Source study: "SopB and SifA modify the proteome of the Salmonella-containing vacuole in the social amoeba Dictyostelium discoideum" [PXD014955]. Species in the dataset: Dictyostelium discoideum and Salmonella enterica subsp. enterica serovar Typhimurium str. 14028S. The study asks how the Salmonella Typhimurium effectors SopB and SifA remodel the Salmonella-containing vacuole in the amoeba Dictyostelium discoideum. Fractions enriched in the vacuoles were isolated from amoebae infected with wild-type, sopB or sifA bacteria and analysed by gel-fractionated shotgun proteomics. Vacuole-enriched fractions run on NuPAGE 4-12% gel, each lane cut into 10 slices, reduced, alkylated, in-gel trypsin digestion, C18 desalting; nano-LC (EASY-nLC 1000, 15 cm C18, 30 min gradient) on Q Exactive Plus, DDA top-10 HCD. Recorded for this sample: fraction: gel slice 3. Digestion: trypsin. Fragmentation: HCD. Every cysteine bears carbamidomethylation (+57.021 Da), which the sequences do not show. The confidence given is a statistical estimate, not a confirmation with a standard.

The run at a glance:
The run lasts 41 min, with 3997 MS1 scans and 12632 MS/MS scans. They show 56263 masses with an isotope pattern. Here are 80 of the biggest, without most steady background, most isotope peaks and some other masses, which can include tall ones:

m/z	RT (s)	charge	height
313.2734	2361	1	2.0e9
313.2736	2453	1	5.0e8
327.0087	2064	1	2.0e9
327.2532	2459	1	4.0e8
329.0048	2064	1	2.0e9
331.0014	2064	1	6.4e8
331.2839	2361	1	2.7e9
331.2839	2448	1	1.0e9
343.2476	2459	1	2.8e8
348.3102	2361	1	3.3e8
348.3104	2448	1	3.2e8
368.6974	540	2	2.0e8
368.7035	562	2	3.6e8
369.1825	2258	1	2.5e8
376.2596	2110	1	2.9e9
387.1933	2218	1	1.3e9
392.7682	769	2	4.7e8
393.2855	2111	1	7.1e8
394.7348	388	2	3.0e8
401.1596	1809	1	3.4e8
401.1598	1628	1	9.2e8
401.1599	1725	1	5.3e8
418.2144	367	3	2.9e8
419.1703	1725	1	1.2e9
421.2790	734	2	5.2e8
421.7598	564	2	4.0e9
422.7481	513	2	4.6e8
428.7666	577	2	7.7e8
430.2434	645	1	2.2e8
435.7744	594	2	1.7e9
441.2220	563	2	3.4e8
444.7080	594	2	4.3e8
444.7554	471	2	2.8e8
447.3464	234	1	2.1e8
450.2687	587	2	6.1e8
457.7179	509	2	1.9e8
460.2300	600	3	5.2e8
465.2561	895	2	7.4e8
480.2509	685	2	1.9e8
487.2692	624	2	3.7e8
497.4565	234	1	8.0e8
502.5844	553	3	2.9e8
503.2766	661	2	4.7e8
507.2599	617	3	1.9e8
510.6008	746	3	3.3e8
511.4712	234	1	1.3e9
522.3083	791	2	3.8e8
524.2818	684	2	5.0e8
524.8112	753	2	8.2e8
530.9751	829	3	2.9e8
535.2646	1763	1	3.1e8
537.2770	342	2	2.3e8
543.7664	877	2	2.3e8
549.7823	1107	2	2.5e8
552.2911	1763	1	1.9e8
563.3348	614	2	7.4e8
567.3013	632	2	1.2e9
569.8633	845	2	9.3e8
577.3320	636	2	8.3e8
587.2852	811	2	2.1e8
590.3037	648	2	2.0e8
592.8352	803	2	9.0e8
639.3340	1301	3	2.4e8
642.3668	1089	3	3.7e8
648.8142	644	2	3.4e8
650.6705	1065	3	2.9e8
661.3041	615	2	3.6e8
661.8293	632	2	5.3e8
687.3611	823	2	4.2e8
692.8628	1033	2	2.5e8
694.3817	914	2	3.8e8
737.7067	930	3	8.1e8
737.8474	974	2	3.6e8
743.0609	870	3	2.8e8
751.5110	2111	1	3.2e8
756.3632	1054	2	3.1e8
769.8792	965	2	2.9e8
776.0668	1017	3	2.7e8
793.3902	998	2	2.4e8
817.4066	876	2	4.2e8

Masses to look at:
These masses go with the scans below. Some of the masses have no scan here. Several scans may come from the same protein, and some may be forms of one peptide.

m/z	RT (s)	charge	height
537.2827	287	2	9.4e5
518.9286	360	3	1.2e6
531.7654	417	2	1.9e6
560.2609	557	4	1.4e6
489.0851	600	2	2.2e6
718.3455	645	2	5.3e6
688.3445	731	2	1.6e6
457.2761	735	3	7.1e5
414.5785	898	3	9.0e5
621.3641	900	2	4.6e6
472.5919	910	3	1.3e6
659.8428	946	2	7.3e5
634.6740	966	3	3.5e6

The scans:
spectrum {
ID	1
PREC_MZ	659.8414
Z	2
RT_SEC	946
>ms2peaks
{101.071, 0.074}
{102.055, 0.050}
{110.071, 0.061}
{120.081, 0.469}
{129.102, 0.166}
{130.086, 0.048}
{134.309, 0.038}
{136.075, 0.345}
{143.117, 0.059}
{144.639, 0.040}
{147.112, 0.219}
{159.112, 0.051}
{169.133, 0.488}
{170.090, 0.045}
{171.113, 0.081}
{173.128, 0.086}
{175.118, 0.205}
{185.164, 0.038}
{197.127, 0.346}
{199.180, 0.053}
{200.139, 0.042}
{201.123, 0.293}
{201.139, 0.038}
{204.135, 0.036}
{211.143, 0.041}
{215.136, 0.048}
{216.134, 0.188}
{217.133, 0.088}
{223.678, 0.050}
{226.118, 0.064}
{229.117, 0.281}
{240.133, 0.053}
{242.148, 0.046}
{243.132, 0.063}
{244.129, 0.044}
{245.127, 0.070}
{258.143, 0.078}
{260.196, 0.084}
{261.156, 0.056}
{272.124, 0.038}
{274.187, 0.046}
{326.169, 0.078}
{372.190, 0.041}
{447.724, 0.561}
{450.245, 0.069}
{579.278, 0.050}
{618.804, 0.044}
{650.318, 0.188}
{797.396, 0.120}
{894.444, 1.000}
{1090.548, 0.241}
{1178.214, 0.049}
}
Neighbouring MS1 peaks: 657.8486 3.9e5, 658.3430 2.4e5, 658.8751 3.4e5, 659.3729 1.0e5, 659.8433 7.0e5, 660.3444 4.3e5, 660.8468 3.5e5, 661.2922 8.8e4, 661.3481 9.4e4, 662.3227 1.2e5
Top candidate: VEPVPFAEGAFR
P(correct): 99%
Source protein: Myosin heavy chain kinase B (mhkB, P90648)
Assignments: [(894.444, "y8"), (447.724, "y8^2+"), (169.133, "int. PV-28"), (120.081, "Imm-F"), (197.127, "int. PV"), (201.123, "a2"), (229.117, "b2"), (175.118, "y1"), (650.318, "y6"), (797.396, "y7"), (217.133, "int. PF-28"), (326.169, "b3"), (245.127, "int. PF"), (450.245, "y4"), (579.278, "y5"), (102.055, "Imm-E")]

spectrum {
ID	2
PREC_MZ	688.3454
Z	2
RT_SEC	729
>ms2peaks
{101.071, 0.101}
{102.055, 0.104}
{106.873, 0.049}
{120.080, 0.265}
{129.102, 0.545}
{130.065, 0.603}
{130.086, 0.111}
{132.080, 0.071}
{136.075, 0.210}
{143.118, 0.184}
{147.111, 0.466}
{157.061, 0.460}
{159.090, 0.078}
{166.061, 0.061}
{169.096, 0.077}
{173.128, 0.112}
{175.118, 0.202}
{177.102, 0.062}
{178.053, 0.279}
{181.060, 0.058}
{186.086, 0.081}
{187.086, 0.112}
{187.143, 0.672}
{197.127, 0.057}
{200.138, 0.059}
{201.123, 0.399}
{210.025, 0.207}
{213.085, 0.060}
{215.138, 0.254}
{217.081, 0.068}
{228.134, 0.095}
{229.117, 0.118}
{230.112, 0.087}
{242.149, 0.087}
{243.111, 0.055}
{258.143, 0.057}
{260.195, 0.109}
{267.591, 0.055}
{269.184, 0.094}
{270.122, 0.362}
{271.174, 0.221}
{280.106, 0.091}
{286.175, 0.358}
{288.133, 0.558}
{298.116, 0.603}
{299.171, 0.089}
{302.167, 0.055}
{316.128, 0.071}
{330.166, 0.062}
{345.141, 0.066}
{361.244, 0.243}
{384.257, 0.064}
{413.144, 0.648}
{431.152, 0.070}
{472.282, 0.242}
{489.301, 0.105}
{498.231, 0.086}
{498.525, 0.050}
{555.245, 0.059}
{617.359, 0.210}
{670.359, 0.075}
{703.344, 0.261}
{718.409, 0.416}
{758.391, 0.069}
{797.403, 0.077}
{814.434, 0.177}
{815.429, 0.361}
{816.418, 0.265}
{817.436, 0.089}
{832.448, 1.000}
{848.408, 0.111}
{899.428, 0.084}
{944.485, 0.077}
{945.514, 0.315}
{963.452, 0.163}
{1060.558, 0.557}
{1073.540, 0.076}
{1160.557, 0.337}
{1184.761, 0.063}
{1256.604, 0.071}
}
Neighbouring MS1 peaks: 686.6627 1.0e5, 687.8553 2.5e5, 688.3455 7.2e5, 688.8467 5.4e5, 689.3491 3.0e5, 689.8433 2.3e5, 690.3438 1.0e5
Top candidate: EWDINTQQTIK
P(correct): 99%
Source protein: Myosin heavy chain kinase C (mhkC, Q8MY12)
Assignments: [(832.448, "y7"), (413.144, "b3-18"), (298.116, "b2-18"), (288.133, "a2"), (1060.558, "y9"), (129.102, "y1-18"), (147.111, "y1"), (718.409, "y6"), (815.429, "y7-17"), (361.244, "y3"), (617.359, "y5"), (814.434, "y7-18"), (130.086, "y1-17"), (260.195, "y2"), (489.301, "y4"), (102.055, "a1"), (101.071, "Imm-Q"), (159.090, "Imm-W"), (316.128, "b2"), (431.152, "b3")]

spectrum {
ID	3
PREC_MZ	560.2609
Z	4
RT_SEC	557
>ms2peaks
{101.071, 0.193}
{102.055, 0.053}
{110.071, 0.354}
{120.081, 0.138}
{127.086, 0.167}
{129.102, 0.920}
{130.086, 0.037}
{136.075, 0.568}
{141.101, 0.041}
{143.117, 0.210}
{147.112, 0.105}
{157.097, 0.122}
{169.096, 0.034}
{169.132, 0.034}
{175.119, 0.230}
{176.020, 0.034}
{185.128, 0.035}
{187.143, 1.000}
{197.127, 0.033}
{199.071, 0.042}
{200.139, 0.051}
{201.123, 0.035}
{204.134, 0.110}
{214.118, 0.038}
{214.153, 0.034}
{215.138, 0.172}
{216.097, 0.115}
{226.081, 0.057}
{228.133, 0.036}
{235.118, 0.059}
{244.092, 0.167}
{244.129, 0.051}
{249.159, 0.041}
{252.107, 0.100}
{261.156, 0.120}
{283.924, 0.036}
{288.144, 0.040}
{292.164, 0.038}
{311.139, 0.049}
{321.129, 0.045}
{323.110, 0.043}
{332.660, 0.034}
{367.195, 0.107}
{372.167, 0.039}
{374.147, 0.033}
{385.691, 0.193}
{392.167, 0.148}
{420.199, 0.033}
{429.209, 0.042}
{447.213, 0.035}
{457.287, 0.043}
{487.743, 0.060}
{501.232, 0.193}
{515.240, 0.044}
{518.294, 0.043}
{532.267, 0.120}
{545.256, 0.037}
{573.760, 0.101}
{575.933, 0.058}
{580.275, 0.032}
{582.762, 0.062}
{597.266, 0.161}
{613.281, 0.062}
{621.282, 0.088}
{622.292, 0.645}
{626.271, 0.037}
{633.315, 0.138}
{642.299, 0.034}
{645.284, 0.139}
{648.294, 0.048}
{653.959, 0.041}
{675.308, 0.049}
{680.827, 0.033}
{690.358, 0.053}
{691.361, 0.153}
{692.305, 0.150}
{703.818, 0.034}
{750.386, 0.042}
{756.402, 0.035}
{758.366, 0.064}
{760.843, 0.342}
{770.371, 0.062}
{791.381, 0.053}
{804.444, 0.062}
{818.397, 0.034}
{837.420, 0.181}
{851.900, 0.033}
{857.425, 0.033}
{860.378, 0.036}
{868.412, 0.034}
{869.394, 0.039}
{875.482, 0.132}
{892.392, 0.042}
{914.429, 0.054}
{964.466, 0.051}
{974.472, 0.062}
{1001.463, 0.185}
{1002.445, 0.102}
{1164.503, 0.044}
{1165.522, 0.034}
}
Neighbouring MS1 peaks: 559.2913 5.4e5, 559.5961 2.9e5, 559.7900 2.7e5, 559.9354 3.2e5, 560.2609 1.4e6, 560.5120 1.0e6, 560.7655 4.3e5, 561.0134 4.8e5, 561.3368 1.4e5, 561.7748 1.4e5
Top candidate: TLYAHNNM[+15.9949]LYSGSHDETIR
P(correct): 99%
Source protein: Myosin heavy chain kinase C (mhkC, Q8MY12)
Assignments: [(187.143, "a2"), (136.075, "Imm-Y"), (110.071, "Imm-H"), (760.843, "y13-18^2+"), (175.119, "y1"), (501.232, "y9^2+"), (385.691, "y6^2+"), (1001.463, "y9"), (215.138, "b2"), (597.266, "y15^3+"), (633.315, "y5"), (573.760, "y10-18^2+"), (582.762, "y10^2+"), (770.371, "y6"), (914.429, "y8"), (102.055, "Imm-E"), (675.308, "y17^3+"), (518.294, "y4"), (429.209, "y7^2+"), (372.167, "int. YAH"), (703.818, "y12-18^2+"), (197.127, "b2-18"), (420.199, "y7-18^2+"), (857.425, "y7")]

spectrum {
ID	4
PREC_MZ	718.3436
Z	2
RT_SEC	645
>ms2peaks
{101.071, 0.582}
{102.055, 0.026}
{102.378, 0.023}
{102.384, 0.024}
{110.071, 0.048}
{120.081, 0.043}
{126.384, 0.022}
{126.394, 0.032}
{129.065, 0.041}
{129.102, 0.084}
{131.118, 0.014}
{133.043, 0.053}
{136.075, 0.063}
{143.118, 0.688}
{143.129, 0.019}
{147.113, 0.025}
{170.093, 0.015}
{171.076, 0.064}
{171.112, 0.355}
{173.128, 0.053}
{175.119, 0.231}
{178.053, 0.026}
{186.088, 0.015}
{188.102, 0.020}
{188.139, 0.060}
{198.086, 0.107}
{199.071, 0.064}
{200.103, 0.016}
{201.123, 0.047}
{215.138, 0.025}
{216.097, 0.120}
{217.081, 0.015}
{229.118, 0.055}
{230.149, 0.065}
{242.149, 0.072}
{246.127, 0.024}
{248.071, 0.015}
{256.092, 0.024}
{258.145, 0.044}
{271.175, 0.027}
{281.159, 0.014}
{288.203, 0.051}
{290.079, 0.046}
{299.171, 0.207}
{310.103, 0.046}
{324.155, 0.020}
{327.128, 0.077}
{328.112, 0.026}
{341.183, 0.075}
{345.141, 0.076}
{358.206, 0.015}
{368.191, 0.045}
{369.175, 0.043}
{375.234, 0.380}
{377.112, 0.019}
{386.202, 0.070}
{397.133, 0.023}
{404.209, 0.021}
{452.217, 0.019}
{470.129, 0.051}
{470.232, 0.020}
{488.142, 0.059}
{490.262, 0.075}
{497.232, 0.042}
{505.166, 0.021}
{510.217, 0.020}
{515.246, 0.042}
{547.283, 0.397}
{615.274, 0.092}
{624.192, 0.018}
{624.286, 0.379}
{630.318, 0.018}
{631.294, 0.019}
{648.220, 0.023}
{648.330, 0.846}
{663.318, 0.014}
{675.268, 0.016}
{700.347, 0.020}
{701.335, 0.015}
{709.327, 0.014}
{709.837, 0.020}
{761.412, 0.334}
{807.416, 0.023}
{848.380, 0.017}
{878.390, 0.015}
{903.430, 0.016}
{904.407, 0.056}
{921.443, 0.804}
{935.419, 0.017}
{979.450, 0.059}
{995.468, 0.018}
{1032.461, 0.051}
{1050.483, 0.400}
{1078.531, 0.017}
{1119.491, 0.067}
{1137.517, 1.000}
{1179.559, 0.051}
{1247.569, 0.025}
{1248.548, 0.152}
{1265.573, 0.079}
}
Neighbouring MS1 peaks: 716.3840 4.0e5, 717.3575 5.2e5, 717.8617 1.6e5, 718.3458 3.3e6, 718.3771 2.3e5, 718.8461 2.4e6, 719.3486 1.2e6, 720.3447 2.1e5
Top candidate: GLQSECITGDSLR
P(correct): 99%
Source protein: Myosin heavy chain kinase C (mhkC, Q8MY12)
Assignments: [(1137.517, "y10"), (648.330, "y6"), (921.443, "y8"), (143.118, "a2"), (101.071, "Imm-Q"), (1050.483, "y9"), (547.283, "y5"), (375.234, "y3"), (624.286, "y11-18^2+"), (171.112, "b2"), (761.412, "y7"), (175.119, "y1"), (299.171, "b3"), (1248.548, "y11-17"), (216.097, "int. QS"), (198.086, "int. QS-18"), (1265.573, "y11"), (327.128, "int. QSE-18"), (345.141, "int. QSE"), (490.262, "y4"), (242.149, "int. LQ"), (386.202, "b4"), (199.071, "int. SE-18"), (173.128, "int. SL-28"), (133.043, "Imm-C(cam)"), (288.203, "y2"), (201.123, "int. SL"), (290.079, "int. EC"), (368.191, "b4-18"), (369.175, "b4-17"), (515.246, "b5"), (497.232, "b5-18"), (271.175, "a3"), (102.055, "Imm-E"), (215.138, "int. IT"), (1247.569, "y11-18"), (505.166, "int. QSEC"), (709.837, "prec-17^2+"), (188.102, "int. QS-28"), (377.112, "int. SEC"), (452.217, "y8-18^2+"), (630.318, "y6-18"), (675.268, "b6"), (903.430, "y8-18"), (217.081, "int. SE"), (358.206, "y3-17"), (281.159, "b3-18")]

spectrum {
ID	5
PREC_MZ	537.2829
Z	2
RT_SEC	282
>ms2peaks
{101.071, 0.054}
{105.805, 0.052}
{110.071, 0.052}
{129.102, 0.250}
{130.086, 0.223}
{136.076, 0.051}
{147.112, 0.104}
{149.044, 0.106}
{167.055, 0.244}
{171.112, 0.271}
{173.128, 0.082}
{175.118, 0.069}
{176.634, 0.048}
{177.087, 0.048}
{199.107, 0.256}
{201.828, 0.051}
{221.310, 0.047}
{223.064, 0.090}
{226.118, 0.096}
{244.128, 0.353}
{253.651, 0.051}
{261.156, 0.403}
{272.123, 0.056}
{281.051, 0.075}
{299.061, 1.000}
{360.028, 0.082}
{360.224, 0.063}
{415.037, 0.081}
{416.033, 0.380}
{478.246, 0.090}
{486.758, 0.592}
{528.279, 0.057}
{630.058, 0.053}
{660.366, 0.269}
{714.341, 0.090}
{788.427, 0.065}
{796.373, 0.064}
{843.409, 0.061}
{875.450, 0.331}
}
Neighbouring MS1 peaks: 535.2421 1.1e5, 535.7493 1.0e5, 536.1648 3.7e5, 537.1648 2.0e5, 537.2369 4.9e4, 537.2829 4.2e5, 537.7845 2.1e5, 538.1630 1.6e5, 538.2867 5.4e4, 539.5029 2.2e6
Top candidate: TPSQSNVVNK
P(correct): 99%
Source protein: Myosin heavy chain kinase C (mhkC, Q8MY12)
Assignments: [(486.758, "y9^2+"), (261.156, "y2"), (244.128, "y2-17"), (875.450, "y8"), (171.112, "a2"), (660.366, "y6"), (199.107, "b2"), (129.102, "y1-18"), (130.086, "y1-17"), (147.112, "y1"), (478.246, "y9-17^2+"), (714.341, "b7"), (788.427, "y7"), (360.224, "y3"), (528.279, "prec-18^2+"), (101.071, "Imm-Q")]

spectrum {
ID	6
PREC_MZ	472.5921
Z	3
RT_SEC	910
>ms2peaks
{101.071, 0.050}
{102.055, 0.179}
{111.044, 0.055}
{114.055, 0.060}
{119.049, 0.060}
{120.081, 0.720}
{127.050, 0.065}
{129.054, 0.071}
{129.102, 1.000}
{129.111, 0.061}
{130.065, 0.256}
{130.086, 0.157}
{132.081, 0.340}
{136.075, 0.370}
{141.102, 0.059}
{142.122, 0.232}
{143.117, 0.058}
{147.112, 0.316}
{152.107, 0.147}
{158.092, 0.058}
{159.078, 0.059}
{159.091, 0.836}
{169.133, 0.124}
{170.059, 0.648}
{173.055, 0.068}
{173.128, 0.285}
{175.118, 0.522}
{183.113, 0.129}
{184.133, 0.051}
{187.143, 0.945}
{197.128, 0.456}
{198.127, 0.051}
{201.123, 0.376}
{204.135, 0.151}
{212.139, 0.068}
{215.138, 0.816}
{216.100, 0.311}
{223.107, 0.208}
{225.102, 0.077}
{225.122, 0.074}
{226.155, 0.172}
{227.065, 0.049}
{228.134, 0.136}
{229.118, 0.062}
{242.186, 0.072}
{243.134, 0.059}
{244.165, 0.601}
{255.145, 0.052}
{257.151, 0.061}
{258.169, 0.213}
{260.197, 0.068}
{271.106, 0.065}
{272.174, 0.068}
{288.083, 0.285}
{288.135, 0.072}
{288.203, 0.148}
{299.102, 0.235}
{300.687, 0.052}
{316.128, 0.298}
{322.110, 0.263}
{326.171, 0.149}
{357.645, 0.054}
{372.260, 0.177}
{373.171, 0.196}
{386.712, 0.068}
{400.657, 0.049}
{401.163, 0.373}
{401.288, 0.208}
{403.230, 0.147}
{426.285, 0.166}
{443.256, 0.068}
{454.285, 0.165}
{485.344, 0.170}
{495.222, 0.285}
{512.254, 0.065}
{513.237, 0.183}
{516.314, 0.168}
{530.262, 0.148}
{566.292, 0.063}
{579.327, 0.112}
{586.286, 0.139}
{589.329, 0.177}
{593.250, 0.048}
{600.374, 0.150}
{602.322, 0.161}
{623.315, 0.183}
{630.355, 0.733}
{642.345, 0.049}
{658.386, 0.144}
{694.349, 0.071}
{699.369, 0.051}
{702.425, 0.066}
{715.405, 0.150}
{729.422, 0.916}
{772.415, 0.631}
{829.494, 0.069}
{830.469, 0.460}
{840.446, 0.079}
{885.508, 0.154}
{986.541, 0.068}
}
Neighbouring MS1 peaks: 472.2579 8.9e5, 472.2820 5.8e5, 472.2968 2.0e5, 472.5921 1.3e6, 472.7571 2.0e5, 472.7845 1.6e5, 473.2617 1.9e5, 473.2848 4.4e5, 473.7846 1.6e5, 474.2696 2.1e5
Top candidate: WELTIGDDLKPK via the M+1 peak
P(correct): 99%
Source protein: Myosin heavy chain kinase C (mhkC, Q8MY12)
Assignments: [(129.102, "y1-18"), (159.091, "Imm-W"), (772.415, "y7"), (244.165, "y2"), (147.112, "y1"), (316.128, "b2"), (102.055, "Imm-E"), (372.260, "y3"), (226.155, "y2-18"), (485.344, "y4"), (130.086, "y1-17"), (885.508, "y8"), (600.374, "y5"), (715.405, "y6"), (530.262, "b4"), (288.135, "a2"), (986.541, "y9"), (443.256, "y8^2+"), (386.712, "y7^2+"), (512.254, "b4-18"), (300.687, "y5^2+")]

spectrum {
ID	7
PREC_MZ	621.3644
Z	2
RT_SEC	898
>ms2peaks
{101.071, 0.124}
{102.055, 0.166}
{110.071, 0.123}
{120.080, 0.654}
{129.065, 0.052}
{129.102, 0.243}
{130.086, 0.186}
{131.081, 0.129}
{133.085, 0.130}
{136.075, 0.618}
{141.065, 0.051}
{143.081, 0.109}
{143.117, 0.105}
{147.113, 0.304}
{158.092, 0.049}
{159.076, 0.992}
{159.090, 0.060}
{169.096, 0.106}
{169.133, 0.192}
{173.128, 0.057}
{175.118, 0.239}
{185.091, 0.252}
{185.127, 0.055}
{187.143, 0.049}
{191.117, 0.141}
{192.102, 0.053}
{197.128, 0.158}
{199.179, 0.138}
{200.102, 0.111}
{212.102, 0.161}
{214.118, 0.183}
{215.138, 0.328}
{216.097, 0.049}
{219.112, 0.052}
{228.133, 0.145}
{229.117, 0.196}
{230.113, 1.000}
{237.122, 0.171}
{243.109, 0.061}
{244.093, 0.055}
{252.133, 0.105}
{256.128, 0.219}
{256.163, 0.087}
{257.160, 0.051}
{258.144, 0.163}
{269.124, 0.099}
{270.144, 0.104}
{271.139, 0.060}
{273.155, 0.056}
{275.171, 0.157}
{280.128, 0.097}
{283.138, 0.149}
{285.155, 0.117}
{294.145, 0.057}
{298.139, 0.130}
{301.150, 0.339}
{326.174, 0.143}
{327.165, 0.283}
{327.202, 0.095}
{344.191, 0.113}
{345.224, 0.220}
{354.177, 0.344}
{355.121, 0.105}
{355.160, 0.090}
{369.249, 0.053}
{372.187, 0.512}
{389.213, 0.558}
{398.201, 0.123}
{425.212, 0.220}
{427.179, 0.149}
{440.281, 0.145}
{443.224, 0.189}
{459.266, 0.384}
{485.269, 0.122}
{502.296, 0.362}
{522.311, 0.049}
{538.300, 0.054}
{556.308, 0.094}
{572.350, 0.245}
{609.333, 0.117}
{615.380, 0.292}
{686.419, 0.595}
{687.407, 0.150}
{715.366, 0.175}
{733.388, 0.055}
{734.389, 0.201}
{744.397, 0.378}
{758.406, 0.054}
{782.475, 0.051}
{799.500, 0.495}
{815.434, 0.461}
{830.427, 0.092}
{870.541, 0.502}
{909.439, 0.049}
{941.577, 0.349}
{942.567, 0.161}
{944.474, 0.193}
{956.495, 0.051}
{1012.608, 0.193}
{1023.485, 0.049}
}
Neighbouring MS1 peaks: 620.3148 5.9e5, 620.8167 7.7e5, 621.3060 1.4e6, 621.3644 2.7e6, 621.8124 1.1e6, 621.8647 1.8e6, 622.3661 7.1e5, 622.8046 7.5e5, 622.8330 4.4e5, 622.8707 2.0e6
Top candidate: TGAAAALALLNQK
P(correct): 99%
Source protein: Myosin heavy chain kinase C (mhkC, Q8MY12)
Assignments: [(230.113, "b3"), (159.076, "b2"), (686.419, "y6"), (389.213, "y3"), (372.187, "b5"), (870.541, "y8"), (799.500, "y7"), (502.296, "y4"), (941.577, "y9"), (354.177, "b5-18"), (301.150, "b4"), (147.113, "y1"), (615.380, "y5"), (129.102, "y1-18"), (425.212, "b6-18"), (1012.608, "y10"), (443.224, "b6"), (130.086, "y1-17"), (214.118, "int. AAA"), (258.144, "y2-17"), (212.102, "b3-18"), (275.171, "y2"), (283.138, "b4-18"), (228.133, "int. LN"), (131.081, "a2"), (101.071, "Imm-Q"), (485.269, "y4-17"), (285.155, "int. AAAA"), (609.333, "b8-18"), (344.191, "a5"), (200.102, "int. GAA"), (143.081, "int. AA"), (327.202, "int. AAAL"), (556.308, "b7"), (256.163, "int. AAL"), (243.109, "int. NQ"), (271.139, "int. GAAA"), (273.155, "a4"), (185.127, "int. AL"), (538.300, "b7-18"), (369.249, "int. ALAL"), (129.065, "int. GA"), (782.475, "y7-17"), (141.065, "b2-18"), (257.160, "y2-18")]

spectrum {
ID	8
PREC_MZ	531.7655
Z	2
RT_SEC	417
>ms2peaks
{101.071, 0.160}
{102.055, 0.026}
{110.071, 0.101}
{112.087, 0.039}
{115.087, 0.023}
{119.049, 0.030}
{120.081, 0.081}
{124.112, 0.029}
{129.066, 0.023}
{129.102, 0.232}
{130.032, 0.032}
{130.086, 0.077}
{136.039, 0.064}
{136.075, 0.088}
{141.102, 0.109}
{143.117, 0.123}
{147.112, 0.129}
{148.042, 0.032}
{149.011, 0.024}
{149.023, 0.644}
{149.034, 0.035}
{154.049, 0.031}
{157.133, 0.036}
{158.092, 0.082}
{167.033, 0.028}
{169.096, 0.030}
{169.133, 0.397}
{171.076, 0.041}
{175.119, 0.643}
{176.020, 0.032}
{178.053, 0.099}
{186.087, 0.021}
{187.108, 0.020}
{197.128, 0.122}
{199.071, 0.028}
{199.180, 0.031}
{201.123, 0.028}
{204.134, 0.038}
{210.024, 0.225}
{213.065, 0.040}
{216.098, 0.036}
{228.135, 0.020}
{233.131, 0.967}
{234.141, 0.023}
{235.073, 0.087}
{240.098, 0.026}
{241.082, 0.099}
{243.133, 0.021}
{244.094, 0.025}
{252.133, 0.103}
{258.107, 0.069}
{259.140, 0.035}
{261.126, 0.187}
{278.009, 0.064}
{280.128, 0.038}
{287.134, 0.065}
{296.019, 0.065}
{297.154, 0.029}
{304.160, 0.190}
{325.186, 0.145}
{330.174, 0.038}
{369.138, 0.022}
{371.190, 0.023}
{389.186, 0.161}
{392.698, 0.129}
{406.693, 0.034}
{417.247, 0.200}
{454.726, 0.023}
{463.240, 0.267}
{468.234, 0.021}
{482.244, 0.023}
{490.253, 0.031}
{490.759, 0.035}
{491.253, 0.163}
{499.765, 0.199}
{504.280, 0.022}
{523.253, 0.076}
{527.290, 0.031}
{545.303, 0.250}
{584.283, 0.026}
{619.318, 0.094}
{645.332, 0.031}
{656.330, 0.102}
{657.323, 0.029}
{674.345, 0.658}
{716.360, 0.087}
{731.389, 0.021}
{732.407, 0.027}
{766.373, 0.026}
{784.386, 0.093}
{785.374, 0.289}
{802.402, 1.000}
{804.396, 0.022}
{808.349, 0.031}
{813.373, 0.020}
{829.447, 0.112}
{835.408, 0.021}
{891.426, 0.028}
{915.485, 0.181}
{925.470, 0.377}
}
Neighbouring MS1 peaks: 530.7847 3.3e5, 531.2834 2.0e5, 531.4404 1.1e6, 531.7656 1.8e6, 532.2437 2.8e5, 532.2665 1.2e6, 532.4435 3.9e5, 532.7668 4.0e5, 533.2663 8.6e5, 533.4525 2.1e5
Top candidate: M[+15.9949]LQEQLER
P(correct): 99%
Source protein: Myosin heavy chain kinase C (mhkC, Q8MY12)
Assignments: [(802.402, "y6"), (233.131, "a2"), (674.345, "y5"), (175.119, "y1"), (785.374, "y6-17"), (545.303, "y4"), (417.247, "y3"), (499.765, "prec-64^2+"), (304.160, "y2"), (261.126, "b2"), (915.485, "y7"), (389.186, "b3"), (101.071, "Imm-Q"), (325.186, "b3-64"), (392.698, "y6-18^2+"), (197.128, "b2-64"), (656.330, "y5-18"), (784.386, "y6-18"), (158.092, "y1-17"), (523.253, "prec-17^2+"), (258.107, "int. QE"), (287.134, "y2-17"), (112.087, "Imm-R-17"), (527.290, "y4-18"), (657.323, "y5-17"), (240.098, "int. QE-18"), (102.055, "Imm-E"), (371.190, "int. LQE"), (243.133, "int. LE")]

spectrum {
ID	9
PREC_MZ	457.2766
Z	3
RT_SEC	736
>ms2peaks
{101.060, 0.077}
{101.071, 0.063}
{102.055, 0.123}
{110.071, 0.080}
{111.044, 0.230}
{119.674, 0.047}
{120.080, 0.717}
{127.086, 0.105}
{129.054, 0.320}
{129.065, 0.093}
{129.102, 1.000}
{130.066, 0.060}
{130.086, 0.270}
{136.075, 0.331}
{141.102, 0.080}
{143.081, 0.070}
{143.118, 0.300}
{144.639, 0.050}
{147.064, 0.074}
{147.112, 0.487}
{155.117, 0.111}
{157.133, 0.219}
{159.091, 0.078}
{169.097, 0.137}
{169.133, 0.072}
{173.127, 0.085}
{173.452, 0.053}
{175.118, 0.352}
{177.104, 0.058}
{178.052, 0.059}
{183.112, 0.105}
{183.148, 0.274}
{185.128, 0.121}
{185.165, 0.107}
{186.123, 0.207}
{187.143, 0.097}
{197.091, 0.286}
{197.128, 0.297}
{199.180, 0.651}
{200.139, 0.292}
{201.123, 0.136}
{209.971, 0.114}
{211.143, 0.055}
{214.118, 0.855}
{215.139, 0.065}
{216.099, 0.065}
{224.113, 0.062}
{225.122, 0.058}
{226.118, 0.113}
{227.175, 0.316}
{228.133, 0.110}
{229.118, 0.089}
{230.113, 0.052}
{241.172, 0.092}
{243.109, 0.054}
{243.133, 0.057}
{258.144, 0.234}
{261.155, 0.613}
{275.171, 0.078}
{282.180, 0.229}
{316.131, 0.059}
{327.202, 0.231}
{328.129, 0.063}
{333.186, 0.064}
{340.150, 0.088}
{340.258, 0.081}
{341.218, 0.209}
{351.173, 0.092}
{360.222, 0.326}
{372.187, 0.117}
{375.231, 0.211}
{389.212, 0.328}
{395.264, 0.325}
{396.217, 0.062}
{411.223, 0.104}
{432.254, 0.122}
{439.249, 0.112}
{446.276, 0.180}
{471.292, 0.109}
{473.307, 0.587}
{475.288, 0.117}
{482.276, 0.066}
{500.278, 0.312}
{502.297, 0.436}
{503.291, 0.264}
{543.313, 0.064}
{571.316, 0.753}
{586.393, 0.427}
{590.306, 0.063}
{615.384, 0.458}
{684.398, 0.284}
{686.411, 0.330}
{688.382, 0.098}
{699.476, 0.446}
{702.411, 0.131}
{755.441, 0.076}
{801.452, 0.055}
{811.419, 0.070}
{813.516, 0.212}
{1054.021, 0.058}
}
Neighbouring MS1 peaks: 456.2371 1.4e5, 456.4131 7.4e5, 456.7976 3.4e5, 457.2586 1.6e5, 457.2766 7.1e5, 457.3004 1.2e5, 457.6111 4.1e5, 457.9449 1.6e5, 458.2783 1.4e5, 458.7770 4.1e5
Relative to scan 7, this peptide measures about 128.09 Da heavier. Recurring here: scan 7's y1, y2, y3, y4, y5 and y6. Shifted by that mass: scan 7's b5 to 500.278 (b6 here), b6 to 571.316 (b7 here), b7 to 684.398 (b8 here).
Top candidate: KTGAAAALALLNQK
P(correct): 99%
Source protein: Myosin heavy chain kinase C (mhkC, Q8MY12)
Assignments: [(129.102, "y1-18"), (214.118, "int. AAA"), (571.316, "b7"), (147.112, "y1"), (615.384, "y5"), (502.297, "y4"), (686.411, "y6"), (389.212, "y3"), (500.278, "b6"), (684.398, "b8"), (130.086, "y1-17"), (258.144, "y2-17"), (327.202, "int. AAAL"), (341.218, "int. LLN"), (372.187, "y3-17"), (471.292, "y9^2+"), (275.171, "y2"), (755.441, "b9"), (482.276, "b6-18"), (101.071, "Imm-Q"), (230.113, "int. TGA")]

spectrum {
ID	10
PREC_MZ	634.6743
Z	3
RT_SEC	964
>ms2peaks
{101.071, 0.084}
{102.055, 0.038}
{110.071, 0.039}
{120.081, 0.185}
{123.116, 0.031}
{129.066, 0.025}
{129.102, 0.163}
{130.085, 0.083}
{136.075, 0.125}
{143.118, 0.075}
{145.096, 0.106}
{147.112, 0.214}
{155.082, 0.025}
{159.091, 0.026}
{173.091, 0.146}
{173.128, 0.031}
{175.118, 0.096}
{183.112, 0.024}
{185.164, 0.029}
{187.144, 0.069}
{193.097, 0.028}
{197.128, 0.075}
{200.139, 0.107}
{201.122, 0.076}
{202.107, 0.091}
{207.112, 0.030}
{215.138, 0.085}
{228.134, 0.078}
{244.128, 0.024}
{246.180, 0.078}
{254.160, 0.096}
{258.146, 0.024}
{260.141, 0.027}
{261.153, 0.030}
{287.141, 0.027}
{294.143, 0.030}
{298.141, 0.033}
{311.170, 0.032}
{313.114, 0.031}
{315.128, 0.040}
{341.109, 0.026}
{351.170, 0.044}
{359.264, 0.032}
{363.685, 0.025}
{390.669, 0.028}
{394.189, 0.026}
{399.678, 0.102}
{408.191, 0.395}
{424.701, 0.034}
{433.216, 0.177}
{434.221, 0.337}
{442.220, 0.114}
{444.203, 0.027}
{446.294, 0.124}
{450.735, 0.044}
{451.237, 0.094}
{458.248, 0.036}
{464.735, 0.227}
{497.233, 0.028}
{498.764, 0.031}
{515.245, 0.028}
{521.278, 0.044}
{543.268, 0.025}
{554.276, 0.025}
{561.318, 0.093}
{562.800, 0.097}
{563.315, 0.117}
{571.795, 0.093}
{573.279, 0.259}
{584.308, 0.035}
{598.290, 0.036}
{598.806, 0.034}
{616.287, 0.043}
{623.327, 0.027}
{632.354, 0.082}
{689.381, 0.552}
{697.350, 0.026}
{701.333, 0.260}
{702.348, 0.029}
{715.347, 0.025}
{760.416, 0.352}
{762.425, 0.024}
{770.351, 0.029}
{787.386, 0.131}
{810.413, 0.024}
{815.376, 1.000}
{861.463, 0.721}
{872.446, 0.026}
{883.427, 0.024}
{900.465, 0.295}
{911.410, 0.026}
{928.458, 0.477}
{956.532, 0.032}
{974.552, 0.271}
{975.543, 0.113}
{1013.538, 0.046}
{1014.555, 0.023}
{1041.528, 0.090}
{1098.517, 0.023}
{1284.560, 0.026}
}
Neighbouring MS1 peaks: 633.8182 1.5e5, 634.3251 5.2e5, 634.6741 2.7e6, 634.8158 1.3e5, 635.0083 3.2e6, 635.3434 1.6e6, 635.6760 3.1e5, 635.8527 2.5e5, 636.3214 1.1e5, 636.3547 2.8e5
Top candidate: RPGFDQNILTAGADSLVK
P(correct): 99%
Source protein: Myosin heavy chain kinase C (mhkC, Q8MY12)
Assignments: [(815.376, "b7"), (861.463, "y9"), (689.381, "y7"), (928.458, "b8"), (408.191, "b7^2+"), (760.416, "y8"), (900.465, "a8"), (974.552, "y10"), (701.333, "b6"), (573.279, "b5"), (464.735, "b8^2+"), (147.112, "y1"), (120.081, "Imm-F"), (129.102, "y1-18"), (173.091, "int. TA"), (446.294, "y4"), (200.139, "int. NI-28"), (145.096, "int. TA-28"), (399.678, "b7-17^2+"), (562.800, "b10-18^2+"), (254.160, "b2"), (571.795, "b10^2+"), (561.318, "y5"), (1041.528, "b9"), (215.138, "y4-17^2+"), (101.071, "Imm-Q"), (130.085, "y1-17"), (632.354, "y6"), (228.134, "int. NI"), (246.180, "y2"), (201.122, "int. SL"), (351.170, "b6^2+"), (521.278, "b9^2+"), (315.128, "int. AGAD"), (458.248, "b4"), (598.806, "b11-17^2+"), (359.264, "y3"), (956.532, "y10-18"), (173.128, "int. SL-28"), (287.141, "b5^2+"), (129.066, "int. AG"), (155.082, "int. PG"), (183.112, "int. SL-18")]

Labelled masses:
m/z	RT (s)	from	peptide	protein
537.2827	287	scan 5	TPSQSNVVNK	mhkC
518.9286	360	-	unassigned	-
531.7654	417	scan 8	M[+15.9949]LQEQLER	mhkC
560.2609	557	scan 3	TLYAHNNM[+15.9949]LYSGSHDETIR	mhkC
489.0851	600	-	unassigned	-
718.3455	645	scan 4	GLQSECITGDSLR	mhkC
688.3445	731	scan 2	EWDINTQQTIK	mhkC
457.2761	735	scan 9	KTGAAAALALLNQK	mhkC
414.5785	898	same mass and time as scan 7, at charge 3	TGAAAALALLNQK	mhkC
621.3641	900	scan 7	TGAAAALALLNQK	mhkC
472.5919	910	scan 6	WELTIGDDLKPK via the M+1 peak	mhkC
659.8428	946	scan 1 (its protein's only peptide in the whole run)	VEPVPFAEGAFR	mhkB (rests on one peptide)
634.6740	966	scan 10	RPGFDQNILTAGADSLVK	mhkC

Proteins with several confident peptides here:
- Scans 2, 3, 4, 5, 6, 7, 8, 9 and 10: 9 peptides of Myosin heavy chain kinase C (mhkC, Q8MY12). These scans cover residues 5-18, 36-47, 303-310, 354-363, 511-523, 560-588 and 678-696 of its 780 residues.